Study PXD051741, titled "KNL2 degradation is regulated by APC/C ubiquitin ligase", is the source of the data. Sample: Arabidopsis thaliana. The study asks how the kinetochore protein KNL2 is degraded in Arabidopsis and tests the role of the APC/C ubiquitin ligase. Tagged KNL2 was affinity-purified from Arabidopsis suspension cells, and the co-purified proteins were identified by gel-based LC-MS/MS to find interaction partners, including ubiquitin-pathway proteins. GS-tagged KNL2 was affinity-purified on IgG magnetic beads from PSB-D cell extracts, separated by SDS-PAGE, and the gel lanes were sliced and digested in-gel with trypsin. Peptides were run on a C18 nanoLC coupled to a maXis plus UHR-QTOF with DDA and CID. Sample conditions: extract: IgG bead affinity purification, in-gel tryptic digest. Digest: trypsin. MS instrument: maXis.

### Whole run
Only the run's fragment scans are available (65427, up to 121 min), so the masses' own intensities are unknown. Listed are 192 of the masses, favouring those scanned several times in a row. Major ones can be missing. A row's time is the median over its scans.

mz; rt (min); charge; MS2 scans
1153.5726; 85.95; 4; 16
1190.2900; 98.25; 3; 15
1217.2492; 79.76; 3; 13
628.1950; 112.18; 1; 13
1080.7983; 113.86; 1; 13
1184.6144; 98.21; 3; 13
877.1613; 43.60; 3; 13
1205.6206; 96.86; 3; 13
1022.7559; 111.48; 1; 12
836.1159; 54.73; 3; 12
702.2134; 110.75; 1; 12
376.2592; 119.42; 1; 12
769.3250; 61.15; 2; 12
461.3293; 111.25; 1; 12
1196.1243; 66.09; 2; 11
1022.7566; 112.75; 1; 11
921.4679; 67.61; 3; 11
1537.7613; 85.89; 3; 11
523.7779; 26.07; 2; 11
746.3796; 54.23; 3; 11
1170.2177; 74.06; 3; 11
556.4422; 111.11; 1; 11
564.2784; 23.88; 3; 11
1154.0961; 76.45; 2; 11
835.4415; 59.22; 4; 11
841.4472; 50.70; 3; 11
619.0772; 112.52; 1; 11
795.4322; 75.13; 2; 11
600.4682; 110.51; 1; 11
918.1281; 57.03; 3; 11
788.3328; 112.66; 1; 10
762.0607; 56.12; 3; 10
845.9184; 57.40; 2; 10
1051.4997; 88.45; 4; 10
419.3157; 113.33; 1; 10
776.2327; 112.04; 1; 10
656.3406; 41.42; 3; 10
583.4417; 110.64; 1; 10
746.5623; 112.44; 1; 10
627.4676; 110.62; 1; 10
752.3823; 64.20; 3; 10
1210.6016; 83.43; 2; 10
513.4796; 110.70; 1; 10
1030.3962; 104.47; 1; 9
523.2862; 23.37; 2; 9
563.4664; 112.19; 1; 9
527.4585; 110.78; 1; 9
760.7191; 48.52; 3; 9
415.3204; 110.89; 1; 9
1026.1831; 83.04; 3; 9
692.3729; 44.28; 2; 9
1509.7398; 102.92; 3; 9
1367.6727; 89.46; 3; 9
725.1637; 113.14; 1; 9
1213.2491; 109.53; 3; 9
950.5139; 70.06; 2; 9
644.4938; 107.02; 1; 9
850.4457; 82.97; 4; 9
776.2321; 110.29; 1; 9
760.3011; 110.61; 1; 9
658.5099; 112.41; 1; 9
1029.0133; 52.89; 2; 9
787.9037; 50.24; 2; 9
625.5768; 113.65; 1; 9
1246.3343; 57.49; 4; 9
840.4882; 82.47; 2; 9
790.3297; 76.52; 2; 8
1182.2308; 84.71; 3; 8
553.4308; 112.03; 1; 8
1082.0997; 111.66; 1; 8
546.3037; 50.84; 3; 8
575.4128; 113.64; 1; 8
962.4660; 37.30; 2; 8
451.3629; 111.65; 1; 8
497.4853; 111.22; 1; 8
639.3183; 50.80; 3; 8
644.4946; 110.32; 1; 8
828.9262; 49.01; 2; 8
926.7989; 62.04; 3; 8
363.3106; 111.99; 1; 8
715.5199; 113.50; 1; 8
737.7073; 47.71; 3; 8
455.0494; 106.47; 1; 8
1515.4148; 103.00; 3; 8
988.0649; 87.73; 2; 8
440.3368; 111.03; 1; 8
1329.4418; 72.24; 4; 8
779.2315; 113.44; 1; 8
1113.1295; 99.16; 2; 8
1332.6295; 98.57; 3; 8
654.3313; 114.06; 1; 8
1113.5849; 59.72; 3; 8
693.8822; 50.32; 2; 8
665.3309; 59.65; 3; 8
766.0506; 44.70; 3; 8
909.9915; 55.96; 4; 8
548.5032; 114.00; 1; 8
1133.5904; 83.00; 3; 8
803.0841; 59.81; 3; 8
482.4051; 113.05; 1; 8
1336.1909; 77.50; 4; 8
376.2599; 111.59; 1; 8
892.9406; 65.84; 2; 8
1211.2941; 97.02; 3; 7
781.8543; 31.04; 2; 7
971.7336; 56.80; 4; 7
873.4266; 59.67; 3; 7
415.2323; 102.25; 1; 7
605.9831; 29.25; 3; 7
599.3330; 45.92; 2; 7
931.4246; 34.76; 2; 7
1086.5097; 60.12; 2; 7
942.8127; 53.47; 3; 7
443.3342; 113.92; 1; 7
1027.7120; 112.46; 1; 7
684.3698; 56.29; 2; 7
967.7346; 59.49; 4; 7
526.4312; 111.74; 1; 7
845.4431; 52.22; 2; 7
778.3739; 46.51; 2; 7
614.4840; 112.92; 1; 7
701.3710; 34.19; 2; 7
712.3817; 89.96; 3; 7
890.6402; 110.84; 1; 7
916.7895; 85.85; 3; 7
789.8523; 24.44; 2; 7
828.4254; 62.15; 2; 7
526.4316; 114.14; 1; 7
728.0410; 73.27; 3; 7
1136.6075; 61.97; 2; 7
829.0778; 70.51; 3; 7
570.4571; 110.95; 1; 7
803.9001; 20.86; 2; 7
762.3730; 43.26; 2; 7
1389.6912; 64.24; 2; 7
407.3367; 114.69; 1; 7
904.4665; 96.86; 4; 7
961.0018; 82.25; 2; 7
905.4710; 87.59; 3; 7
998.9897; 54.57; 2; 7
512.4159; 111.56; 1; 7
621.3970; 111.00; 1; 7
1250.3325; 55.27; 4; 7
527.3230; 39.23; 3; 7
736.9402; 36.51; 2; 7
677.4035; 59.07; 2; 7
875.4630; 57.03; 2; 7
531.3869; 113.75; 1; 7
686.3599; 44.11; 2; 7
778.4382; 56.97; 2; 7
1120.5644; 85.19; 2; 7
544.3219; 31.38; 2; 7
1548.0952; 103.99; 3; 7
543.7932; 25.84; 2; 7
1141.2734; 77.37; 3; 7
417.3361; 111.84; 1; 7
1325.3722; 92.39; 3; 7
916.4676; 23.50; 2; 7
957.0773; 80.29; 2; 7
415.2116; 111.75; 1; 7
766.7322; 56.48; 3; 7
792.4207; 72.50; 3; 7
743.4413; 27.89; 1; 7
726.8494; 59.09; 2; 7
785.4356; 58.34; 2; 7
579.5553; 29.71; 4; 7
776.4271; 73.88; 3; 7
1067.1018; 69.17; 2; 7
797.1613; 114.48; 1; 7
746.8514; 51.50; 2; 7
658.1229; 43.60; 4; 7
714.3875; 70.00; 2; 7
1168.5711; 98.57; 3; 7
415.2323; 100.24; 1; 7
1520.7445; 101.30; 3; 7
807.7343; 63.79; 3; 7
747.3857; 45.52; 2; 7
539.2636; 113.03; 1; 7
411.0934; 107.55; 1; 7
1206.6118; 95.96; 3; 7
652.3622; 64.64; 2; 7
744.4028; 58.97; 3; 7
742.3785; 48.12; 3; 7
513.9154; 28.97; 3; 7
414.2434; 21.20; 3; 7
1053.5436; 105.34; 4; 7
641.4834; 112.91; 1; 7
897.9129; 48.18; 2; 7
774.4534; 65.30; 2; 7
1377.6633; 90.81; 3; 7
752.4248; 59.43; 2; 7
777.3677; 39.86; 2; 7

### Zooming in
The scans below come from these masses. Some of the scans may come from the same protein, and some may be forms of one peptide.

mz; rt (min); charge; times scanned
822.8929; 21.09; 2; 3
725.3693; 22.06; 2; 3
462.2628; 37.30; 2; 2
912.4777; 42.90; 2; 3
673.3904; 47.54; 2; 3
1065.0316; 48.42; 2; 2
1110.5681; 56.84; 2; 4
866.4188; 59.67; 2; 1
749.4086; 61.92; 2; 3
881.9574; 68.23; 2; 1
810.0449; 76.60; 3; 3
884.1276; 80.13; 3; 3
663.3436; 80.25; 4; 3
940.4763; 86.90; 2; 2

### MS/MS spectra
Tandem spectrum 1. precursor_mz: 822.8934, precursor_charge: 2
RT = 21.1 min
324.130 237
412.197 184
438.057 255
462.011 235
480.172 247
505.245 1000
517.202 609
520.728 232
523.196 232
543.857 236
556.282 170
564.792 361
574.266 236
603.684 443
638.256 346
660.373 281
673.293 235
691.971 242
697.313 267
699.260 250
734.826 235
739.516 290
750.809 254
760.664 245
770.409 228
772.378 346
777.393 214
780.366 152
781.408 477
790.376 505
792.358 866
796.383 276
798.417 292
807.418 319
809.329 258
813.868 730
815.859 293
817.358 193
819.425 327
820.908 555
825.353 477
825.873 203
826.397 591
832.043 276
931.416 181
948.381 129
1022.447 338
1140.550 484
Assigned peaks: nothing assigned
Candidates, best first: not identified

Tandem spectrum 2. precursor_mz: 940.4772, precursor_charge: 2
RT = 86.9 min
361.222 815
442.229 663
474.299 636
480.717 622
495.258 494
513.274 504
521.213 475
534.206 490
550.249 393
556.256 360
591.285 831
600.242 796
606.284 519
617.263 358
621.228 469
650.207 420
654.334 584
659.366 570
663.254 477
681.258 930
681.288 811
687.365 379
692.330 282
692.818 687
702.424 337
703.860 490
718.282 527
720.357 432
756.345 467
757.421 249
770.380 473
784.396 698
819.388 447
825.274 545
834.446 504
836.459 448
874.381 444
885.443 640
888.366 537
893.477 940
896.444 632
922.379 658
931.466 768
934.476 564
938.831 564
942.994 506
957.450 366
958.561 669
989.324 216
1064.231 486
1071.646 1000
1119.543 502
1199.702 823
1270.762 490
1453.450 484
Assigned peaks:
361.222  y3 +SVR
958.561  y8
1071.646  y9 +I
1199.702  y10 +Q
681.258  b6
442.229  AQIE internal
Candidates, best first:
- SEDMFAQIEEIIISVR, strong, 90%
From: Exocyst complex component SEC5A (SEC5A, Q8S3U9)

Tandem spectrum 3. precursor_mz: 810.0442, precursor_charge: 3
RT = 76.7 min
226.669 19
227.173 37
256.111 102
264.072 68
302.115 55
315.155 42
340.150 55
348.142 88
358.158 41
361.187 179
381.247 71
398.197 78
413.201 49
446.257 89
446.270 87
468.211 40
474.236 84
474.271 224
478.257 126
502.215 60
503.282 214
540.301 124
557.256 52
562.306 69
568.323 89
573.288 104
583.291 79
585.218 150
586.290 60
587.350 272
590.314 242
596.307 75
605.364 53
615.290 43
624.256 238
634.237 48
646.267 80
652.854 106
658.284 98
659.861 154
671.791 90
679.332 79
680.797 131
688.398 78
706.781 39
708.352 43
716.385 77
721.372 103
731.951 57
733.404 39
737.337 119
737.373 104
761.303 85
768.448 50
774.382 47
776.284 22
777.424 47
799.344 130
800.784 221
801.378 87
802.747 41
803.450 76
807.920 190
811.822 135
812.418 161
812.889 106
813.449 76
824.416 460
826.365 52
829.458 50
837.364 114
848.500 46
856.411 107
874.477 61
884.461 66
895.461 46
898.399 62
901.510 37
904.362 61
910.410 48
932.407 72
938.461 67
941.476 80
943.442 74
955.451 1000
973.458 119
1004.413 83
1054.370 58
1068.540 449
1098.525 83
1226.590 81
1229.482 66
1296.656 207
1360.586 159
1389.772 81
Assigned peaks:
446.257  y4
503.282  y5 +G
590.314  y6 +S
824.416  y8 +SF
955.451  y9 +M
1068.540  y10 +I
1296.656  y12 +DL
1004.413  b9
624.256  b11++ +QD
1360.586  b12 +L
680.797  b12++
737.337  b13++ +I
573.288  y6-NH3
585.218  b5-NH3
1229.482  b11-H2O
671.791  b12-H2O++
837.364  b15-H2O++
Candidates, best first:
- DKNEDSSDLQDLIMSFSGLGEK, strong, 90%
From: Exocyst complex component SEC5A (SEC5A, Q8S3U9)

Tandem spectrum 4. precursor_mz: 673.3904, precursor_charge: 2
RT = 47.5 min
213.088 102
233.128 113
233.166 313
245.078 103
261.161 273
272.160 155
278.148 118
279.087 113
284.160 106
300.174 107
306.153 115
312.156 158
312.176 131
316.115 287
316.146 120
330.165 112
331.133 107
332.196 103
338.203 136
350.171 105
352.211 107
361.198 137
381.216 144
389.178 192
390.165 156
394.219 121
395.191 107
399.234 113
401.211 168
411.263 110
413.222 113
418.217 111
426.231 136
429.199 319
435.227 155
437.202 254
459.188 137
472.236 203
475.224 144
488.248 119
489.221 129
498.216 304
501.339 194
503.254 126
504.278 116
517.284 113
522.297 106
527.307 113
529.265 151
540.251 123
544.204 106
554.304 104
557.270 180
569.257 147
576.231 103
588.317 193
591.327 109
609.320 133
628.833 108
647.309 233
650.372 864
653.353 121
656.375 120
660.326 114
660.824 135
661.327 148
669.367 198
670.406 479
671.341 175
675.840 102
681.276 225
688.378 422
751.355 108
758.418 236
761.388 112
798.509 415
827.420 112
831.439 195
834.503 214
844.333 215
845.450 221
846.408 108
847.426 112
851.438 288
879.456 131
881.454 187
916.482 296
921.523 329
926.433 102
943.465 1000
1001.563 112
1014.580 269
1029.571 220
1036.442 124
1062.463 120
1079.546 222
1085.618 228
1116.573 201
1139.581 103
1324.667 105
Assigned peaks:
501.339  y4
798.509  y7 +PTV
1014.580  y9 +SE
1085.618  y10 +A
261.161  b2 +IF
332.196  b3 +A
827.420  b8-H2O
233.166  a2
Candidates, best first:
- IFASEPTVLQLK, strong, 90%
From: Serine/threonine-protein phosphatase BSL2 (BSL2, Q9SJF0)

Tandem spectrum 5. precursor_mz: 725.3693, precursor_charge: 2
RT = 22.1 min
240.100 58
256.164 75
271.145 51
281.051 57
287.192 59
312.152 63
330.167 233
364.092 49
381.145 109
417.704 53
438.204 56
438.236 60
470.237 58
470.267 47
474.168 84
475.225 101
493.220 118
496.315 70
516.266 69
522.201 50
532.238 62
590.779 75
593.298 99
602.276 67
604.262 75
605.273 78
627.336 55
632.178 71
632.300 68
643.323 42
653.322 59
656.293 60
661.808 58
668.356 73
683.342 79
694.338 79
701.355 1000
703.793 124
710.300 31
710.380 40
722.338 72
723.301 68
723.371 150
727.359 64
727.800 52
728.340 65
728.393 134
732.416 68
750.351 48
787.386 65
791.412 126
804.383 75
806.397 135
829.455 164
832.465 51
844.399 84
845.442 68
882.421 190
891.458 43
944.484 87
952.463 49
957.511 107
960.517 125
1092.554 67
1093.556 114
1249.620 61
Assigned peaks:
701.355  y7
829.455  y8 +K
957.511  y9 +Q
330.167  b3 +DLT
493.220  b4 +Y
683.342  y7-H2O
312.152  b3-H2O
475.225  b4-H2O
604.262  b5-NH3
Candidates, best first:
- DLTYQKPPSSSAR, strong, 90%
From: Exocyst complex component SEC5A (SEC5A, Q8S3U9)

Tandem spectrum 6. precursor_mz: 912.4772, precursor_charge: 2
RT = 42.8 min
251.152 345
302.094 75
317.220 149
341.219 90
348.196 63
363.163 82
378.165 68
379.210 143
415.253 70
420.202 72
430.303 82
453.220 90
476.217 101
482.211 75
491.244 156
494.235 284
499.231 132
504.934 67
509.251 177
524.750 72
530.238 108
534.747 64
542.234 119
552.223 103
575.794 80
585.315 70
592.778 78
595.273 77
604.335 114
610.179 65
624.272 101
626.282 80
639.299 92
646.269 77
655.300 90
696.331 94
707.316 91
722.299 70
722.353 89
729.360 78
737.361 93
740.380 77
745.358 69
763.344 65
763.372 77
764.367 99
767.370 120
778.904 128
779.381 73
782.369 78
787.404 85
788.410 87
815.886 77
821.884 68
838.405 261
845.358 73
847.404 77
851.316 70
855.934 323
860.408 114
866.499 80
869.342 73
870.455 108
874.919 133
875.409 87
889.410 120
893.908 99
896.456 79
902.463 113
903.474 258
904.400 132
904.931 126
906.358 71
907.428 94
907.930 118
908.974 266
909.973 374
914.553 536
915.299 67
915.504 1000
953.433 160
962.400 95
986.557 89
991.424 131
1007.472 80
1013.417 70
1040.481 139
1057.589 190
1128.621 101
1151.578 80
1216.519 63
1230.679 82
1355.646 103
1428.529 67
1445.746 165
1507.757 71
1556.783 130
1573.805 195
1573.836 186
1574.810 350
Assigned peaks:
317.220  y3 +GLK
430.303  y4 +L
986.557  y10
1057.589  y11 +A
1128.621  y12 +A
1445.746  y15 +DTT
1573.805  y16 +Q
787.404  y16++
855.934  y17++ +H
251.152  b2 +IH
379.210  b3 +Q
494.235  b4 +D
595.273  b5 +T
696.331  b6 +T
767.370  b7 +A
838.405  b8 +A
953.433  b9 +D
1507.757  b15
1556.783  y16-NH3
778.904  y16-NH3++
476.217  b4-H2O
524.750  b10-H2O++
745.358  b15-H2O++
903.474  precursor-H2O++
1574.810  y16 13C
Candidates, best first:
- IHQDTTAADLEAGALGLK, very strong, 99%
From: Exocyst complex component SEC5A (SEC5A, Q8S3U9)

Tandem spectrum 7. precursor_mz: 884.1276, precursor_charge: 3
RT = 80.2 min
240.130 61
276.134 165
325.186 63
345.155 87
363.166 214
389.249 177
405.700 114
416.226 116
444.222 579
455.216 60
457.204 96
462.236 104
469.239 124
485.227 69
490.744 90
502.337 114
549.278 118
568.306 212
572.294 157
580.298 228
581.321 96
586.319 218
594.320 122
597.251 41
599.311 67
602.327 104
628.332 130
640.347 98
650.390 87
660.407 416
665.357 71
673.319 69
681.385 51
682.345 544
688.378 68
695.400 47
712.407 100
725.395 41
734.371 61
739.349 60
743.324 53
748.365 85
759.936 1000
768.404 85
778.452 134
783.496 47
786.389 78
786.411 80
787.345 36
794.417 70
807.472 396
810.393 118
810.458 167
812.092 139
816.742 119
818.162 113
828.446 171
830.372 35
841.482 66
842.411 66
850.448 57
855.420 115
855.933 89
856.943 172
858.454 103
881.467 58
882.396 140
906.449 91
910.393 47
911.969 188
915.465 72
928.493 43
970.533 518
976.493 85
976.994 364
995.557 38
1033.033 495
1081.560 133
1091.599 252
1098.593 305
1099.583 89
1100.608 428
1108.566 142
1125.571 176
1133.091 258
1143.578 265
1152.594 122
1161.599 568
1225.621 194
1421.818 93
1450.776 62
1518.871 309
Assigned peaks:
580.298  y5
810.393  y7 +ET
405.700  y7++
490.744  y9++ +AV
855.420  y16++
911.969  y17++ +I
976.493  y18++ +E
1033.033  y19++ +L
1133.091  y21++ +TV
1161.599  y22++ +G
1225.621  y23++ +Q
586.319  b6
828.446  b8 +LE
1152.594  y22-H2O++
469.239  b5-H2O
568.306  b6-H2O
681.385  b7-H2O
Candidates, best first:
- SLQGTVLEIAIESISEAVETPGHNR, strong, 90%
From: Exocyst complex component SEC5A (SEC5A, Q8S3U9)

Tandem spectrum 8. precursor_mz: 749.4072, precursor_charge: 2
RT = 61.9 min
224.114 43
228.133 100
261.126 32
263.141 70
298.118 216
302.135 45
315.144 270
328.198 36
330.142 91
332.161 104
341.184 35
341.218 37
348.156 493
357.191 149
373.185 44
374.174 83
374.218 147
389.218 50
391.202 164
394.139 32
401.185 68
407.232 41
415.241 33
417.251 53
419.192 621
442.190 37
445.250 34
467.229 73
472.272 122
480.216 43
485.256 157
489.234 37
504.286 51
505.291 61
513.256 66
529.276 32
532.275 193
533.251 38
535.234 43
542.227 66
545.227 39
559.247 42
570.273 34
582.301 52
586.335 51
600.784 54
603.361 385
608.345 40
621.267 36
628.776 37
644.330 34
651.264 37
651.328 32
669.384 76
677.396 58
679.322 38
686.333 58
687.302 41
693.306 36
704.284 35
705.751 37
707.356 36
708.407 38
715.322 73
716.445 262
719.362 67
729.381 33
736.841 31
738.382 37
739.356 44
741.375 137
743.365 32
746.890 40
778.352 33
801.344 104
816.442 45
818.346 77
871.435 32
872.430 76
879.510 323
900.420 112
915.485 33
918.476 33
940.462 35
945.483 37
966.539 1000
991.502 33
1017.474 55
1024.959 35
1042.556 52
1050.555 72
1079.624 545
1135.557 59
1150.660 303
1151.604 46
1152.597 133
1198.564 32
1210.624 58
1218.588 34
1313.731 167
Assigned peaks:
603.361  y5
716.445  y6 +L
879.510  y7 +Y
966.539  y8 +S
1079.624  y9 +I
1150.660  y10 +A
1313.731  y11 +Y
348.156  b3 +SPY
419.192  b4 +A
532.275  b5 +I
586.335  y5-NH3
330.142  b3-H2O
401.185  b4-H2O
332.161  PYA internal
Candidates, best first:
- SPYAISYLPLAFR, very strong, 99%
From: Exocyst complex component SEC5A (SEC5A, Q8S3U9)

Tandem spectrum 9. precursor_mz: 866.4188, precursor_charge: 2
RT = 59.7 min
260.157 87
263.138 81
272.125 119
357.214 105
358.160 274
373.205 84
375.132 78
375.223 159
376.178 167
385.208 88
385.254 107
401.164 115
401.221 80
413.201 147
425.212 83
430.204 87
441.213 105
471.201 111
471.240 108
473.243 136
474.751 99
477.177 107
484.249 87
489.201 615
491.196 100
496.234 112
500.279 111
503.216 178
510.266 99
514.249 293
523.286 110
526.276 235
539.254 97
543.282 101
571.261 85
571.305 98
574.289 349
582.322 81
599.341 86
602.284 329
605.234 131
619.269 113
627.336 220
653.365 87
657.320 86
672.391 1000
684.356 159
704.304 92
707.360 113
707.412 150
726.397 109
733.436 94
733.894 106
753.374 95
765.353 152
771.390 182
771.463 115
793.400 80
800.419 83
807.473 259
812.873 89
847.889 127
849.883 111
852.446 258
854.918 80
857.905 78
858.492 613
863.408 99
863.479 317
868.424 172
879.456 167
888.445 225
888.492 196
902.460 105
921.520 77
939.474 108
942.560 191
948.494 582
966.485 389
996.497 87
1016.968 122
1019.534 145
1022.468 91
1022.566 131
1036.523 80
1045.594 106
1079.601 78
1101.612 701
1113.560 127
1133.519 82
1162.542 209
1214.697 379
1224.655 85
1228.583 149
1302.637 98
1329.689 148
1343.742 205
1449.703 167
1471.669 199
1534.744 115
Assigned peaks:
523.286  y4
707.412  y6 +AL
879.456  y8 +GD
966.485  y9 +S
1113.560  y10 +F
1228.583  y11 +D
1471.669  y13 +DQ
619.269  b5
857.905  precursor-NH3++
Candidates, best first:
- FLDQDFSGDALTQFK, strong, 90%
From: non-specific serine/threonine protein kinase (AT9943_LOCUS18925, A0A7G2F6V9)

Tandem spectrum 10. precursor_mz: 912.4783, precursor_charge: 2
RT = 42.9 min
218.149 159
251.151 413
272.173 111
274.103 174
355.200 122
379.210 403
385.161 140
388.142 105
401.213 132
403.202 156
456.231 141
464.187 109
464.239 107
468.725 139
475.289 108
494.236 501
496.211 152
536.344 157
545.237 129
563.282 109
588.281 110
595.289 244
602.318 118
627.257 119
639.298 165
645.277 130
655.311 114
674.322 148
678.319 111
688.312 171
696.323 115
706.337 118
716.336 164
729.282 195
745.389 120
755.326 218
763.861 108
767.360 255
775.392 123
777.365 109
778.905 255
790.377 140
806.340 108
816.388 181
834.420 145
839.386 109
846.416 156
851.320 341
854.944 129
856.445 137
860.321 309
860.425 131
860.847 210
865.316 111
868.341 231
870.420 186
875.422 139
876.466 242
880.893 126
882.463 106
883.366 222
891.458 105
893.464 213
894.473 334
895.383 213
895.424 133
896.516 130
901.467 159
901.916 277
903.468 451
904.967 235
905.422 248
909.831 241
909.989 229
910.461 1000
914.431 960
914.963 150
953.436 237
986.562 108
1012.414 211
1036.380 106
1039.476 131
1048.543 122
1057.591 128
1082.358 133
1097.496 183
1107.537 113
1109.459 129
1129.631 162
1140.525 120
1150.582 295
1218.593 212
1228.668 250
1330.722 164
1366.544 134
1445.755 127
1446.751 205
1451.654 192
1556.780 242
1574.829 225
The same precursor as scan 6 and at about the same time. The peaks in common include that scan's b3, b4, b6, b7, b9, y10, y11 and y15.
Assigned peaks:
986.562  y10
1057.591  y11 +A
1330.722  y14 +TTA
1445.755  y15 +D
251.151  b2 +IH
379.210  b3 +Q
494.236  b4 +D
595.289  b5 +T
696.323  b6 +T
767.360  b7 +A
953.436  b9 +AD
1556.780  y16-NH3
778.905  y16-NH3++
678.319  b6-H2O
903.468  precursor-H2O++
1446.751  y15 13C
Candidates, best first:
- IHQDTTAADLEAGALGLK, strong, 90%
From: Exocyst complex component SEC5A (SEC5A, Q8S3U9)

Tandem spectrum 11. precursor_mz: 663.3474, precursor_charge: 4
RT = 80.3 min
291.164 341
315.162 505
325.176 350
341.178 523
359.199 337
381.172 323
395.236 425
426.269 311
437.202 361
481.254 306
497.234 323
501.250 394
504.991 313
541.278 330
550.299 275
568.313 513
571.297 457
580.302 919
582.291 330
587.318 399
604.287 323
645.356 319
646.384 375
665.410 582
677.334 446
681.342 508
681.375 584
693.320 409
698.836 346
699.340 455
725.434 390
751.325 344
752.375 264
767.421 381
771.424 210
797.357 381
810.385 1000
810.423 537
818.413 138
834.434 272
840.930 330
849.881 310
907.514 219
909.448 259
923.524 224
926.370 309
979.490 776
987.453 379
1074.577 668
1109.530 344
Assigned peaks:
580.302  y5
681.342  y6 +T
341.178  y6++
810.385  y7 +E
909.448  y8 +V
1109.530  y10 +EA
698.836  y13++ +SIS
568.313  b6-H2O
810.423  b8-H2O
923.524  b9-H2O
699.340  y13++ 13C
Candidates, best first:
- SLQGTVLEIAIESISEAVETPGHNR, strong, 90%
From: Exocyst complex component SEC5A (SEC5A, Q8S3U9)

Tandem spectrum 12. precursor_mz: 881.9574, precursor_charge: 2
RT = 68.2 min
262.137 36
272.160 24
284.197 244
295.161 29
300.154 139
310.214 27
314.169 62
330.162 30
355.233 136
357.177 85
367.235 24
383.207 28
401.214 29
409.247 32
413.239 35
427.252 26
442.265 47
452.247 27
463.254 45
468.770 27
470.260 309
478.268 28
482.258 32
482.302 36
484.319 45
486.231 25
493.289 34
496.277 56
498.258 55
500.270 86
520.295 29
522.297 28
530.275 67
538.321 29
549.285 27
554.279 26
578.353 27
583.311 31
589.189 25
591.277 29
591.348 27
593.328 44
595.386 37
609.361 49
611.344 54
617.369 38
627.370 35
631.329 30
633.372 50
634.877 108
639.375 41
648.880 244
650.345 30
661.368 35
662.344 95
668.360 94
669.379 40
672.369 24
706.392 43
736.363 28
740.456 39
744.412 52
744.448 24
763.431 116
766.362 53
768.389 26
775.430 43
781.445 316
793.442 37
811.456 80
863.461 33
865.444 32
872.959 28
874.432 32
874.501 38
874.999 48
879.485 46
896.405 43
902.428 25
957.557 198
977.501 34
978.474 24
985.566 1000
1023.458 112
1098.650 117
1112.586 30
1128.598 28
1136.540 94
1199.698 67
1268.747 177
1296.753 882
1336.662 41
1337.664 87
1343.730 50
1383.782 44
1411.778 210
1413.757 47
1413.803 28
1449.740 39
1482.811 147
Assigned peaks:
262.137  y2 +DK
522.297  y4 +FI
766.362  y6 +DE
1023.458  y8 +QE
1136.540  y9 +L
1336.662  y11 +SL
1449.740  y12 +L
314.169  b3 +EAL
427.252  b4 +L
627.370  b6 +SL
740.456  b7 +L
1112.586  b10 +QED
409.247  b4-H2O
496.277  b5-H2O
609.361  b6-H2O
872.959  precursor-H2O++
Candidates, best first:
- EALLSLLQEDEFIDK, strong, 90%
From: mRNA-decapping enzyme-like protein (At1g08370, Q9SJF3)

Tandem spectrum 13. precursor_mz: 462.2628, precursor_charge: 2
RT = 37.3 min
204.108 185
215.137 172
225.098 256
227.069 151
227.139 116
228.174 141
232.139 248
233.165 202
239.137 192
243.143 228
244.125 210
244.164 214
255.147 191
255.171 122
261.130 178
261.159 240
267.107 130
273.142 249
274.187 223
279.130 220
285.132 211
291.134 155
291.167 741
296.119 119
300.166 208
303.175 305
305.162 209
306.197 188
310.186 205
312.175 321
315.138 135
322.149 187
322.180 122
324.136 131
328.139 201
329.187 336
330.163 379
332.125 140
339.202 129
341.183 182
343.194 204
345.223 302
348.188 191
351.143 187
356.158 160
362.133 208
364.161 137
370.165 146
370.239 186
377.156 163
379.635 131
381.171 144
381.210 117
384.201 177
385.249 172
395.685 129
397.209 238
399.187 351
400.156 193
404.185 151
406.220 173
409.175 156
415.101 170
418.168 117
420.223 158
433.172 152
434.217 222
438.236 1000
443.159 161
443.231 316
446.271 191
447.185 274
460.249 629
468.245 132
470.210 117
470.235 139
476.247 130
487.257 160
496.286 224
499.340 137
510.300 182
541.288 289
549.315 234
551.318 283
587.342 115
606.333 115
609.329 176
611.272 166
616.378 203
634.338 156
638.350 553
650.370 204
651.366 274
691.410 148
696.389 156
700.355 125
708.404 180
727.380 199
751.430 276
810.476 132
Assigned peaks:
291.167  y3 +SGK
438.236  y4 +F
551.318  y5 +I
638.350  y6 +S
751.430  y7 +I
420.223  y4-H2O
Candidates, best first:
- TAISIFSGK, strong, 85%
From: Exocyst complex component SEC5A (SEC5A, Q8S3U9)

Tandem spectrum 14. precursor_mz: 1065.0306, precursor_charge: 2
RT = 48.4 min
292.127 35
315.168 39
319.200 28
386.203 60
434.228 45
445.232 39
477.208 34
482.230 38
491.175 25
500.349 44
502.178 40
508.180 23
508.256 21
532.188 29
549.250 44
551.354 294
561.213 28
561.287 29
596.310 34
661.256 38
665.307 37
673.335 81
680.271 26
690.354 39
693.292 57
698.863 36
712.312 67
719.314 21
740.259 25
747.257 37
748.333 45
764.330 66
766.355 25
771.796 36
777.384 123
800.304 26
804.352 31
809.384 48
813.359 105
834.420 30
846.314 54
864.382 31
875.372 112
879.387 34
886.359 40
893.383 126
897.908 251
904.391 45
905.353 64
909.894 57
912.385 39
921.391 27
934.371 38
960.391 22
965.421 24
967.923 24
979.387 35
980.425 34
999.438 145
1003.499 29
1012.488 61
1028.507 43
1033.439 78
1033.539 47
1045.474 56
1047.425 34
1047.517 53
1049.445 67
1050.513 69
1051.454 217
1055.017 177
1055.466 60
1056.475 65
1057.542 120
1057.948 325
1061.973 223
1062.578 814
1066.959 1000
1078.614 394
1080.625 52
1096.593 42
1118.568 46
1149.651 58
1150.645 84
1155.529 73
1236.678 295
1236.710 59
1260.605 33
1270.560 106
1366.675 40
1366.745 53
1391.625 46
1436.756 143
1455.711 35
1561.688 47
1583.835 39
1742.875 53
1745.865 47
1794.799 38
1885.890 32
Assigned peaks:
551.354  y5
1078.614  y10
1149.651  y11 +A
1236.678  y12 +S
1436.756  y14 +AE
1583.835  y15 +F
315.168  b3 +VNT
386.203  b4 +A
693.292  b6 +C(cam)F
764.330  b7 +A
893.383  b8 +E
980.425  b9 +S
1051.454  b10 +A
1885.890  b18
875.372  b8-H2O
1033.439  b10-H2O
1561.688  b15-NH3
665.307  a6
Candidates, best first:
- VNTAC(cam)FAESAPLESTPPLPK, very strong, 99%
From: Exocyst complex component SEC5A (SEC5A, Q8S3U9)

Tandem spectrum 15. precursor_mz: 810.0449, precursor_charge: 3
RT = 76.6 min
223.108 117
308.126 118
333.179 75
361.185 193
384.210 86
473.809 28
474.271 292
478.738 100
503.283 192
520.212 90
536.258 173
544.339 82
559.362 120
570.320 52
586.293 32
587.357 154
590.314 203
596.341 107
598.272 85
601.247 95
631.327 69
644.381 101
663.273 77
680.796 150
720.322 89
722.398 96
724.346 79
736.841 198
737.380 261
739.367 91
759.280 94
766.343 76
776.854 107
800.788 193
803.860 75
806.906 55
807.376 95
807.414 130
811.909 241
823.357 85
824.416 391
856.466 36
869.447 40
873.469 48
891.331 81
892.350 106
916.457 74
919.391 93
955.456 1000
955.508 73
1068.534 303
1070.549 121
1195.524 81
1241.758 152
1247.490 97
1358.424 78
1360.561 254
The same precursor as scan 3 and at about the same time. Recurring here: that scan's b12++, y5, y6, y8, y9 and y10.
Assigned peaks:
333.179  y3 +GEK
503.283  y5 +GL
590.314  y6 +S
737.380  y7 +F
824.416  y8 +S
955.456  y9 +M
1068.534  y10 +I
891.331  b8
1247.490  b11 +LQD
680.796  b12++ +L
759.280  b7-NH3
Candidates, best first:
- DKNEDSSDLQDLIMSFSGLGEK, strong, 90%
From: Exocyst complex component SEC5A (SEC5A, Q8S3U9)

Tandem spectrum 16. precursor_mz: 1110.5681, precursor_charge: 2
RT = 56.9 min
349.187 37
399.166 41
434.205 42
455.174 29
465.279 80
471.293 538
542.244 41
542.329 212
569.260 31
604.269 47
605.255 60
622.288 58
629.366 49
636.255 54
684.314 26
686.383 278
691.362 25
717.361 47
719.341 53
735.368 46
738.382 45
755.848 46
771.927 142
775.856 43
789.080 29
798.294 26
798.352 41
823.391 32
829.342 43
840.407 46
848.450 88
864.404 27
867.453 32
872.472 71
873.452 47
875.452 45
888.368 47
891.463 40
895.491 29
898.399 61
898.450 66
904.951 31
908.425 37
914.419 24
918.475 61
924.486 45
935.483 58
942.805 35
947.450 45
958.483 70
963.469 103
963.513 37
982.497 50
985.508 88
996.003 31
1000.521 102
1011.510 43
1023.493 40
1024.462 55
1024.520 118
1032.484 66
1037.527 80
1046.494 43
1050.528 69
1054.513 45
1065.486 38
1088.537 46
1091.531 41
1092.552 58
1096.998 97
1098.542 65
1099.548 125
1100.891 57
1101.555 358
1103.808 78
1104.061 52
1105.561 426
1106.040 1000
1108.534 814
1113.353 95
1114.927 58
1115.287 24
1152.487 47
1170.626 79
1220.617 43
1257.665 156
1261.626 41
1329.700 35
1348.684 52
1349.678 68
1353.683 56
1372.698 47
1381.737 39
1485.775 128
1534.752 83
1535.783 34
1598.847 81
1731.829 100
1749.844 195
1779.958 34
Assigned peaks:
471.293  y4
542.329  y5 +A
629.366  y6 +S
686.383  y7 +G
872.472  y8 +W
1000.521  y9 +Q
1170.626  y11 +GI
1257.665  y12 +S
1372.698  y13 +D
1485.775  y14 +L
1598.847  y15 +L
1024.520  y19++
622.288  b6
735.368  b7 +L
848.450  b8 +L
963.469  b9 +D
1050.528  b10 +S
1220.617  b12 +GI
1348.684  b13 +Q
1534.752  b14 +W
1749.844  b17 +GSA
982.497  y9-H2O
604.269  b6-H2O
605.255  b6-NH3
717.361  b7-H2O
1032.484  b10-H2O
1731.829  b17-H2O
935.483  a9
1101.555  precursor-H2O++
1349.678  b13 13C
Candidates, best first:
- TAATNYLLDSGIQWGSAPQVK, very strong, 99%
From: Exocyst complex component SEC5A (SEC5A, Q8S3U9)

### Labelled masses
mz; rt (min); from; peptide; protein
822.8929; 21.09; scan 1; no label; -
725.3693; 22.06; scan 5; DLTYQKPPSSSAR; SEC5A
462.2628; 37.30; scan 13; TAISIFSGK; SEC5A
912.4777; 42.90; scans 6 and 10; IHQDTTAADLEAGALGLK; SEC5A
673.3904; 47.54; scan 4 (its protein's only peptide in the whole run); IFASEPTVLQLK; BSL2 (rests on one peptide)
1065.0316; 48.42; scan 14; VNTAC(cam)FAESAPLESTPPLPK; SEC5A
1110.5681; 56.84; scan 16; TAATNYLLDSGIQWGSAPQVK; SEC5A
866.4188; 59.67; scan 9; FLDQDFSGDALTQFK; non-specific serine/threonine protein kinase (A0A7G2F6V9)
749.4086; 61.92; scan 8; SPYAISYLPLAFR; SEC5A
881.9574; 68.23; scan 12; EALLSLLQEDEFIDK; At1g08370
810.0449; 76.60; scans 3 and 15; DKNEDSSDLQDLIMSFSGLGEK; SEC5A
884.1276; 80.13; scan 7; SLQGTVLEIAIESISEAVETPGHNR; SEC5A
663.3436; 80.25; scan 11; SLQGTVLEIAIESISEAVETPGHNR; SEC5A
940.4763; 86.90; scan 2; SEDMFAQIEEIIISVR; SEC5A

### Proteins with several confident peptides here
- Scans 2, 3, 5, 6, 7, 8, 10, 11, 13, 14, 15 and 16: 9 peptides of Exocyst complex component SEC5A (SEC5A, Q8S3U9). These scans cover residues 25-37, 241-258, 540-548, 683-695, 719-734, 823-844, 859-879, 970-994 and 1037-1056 of its 1090 residues.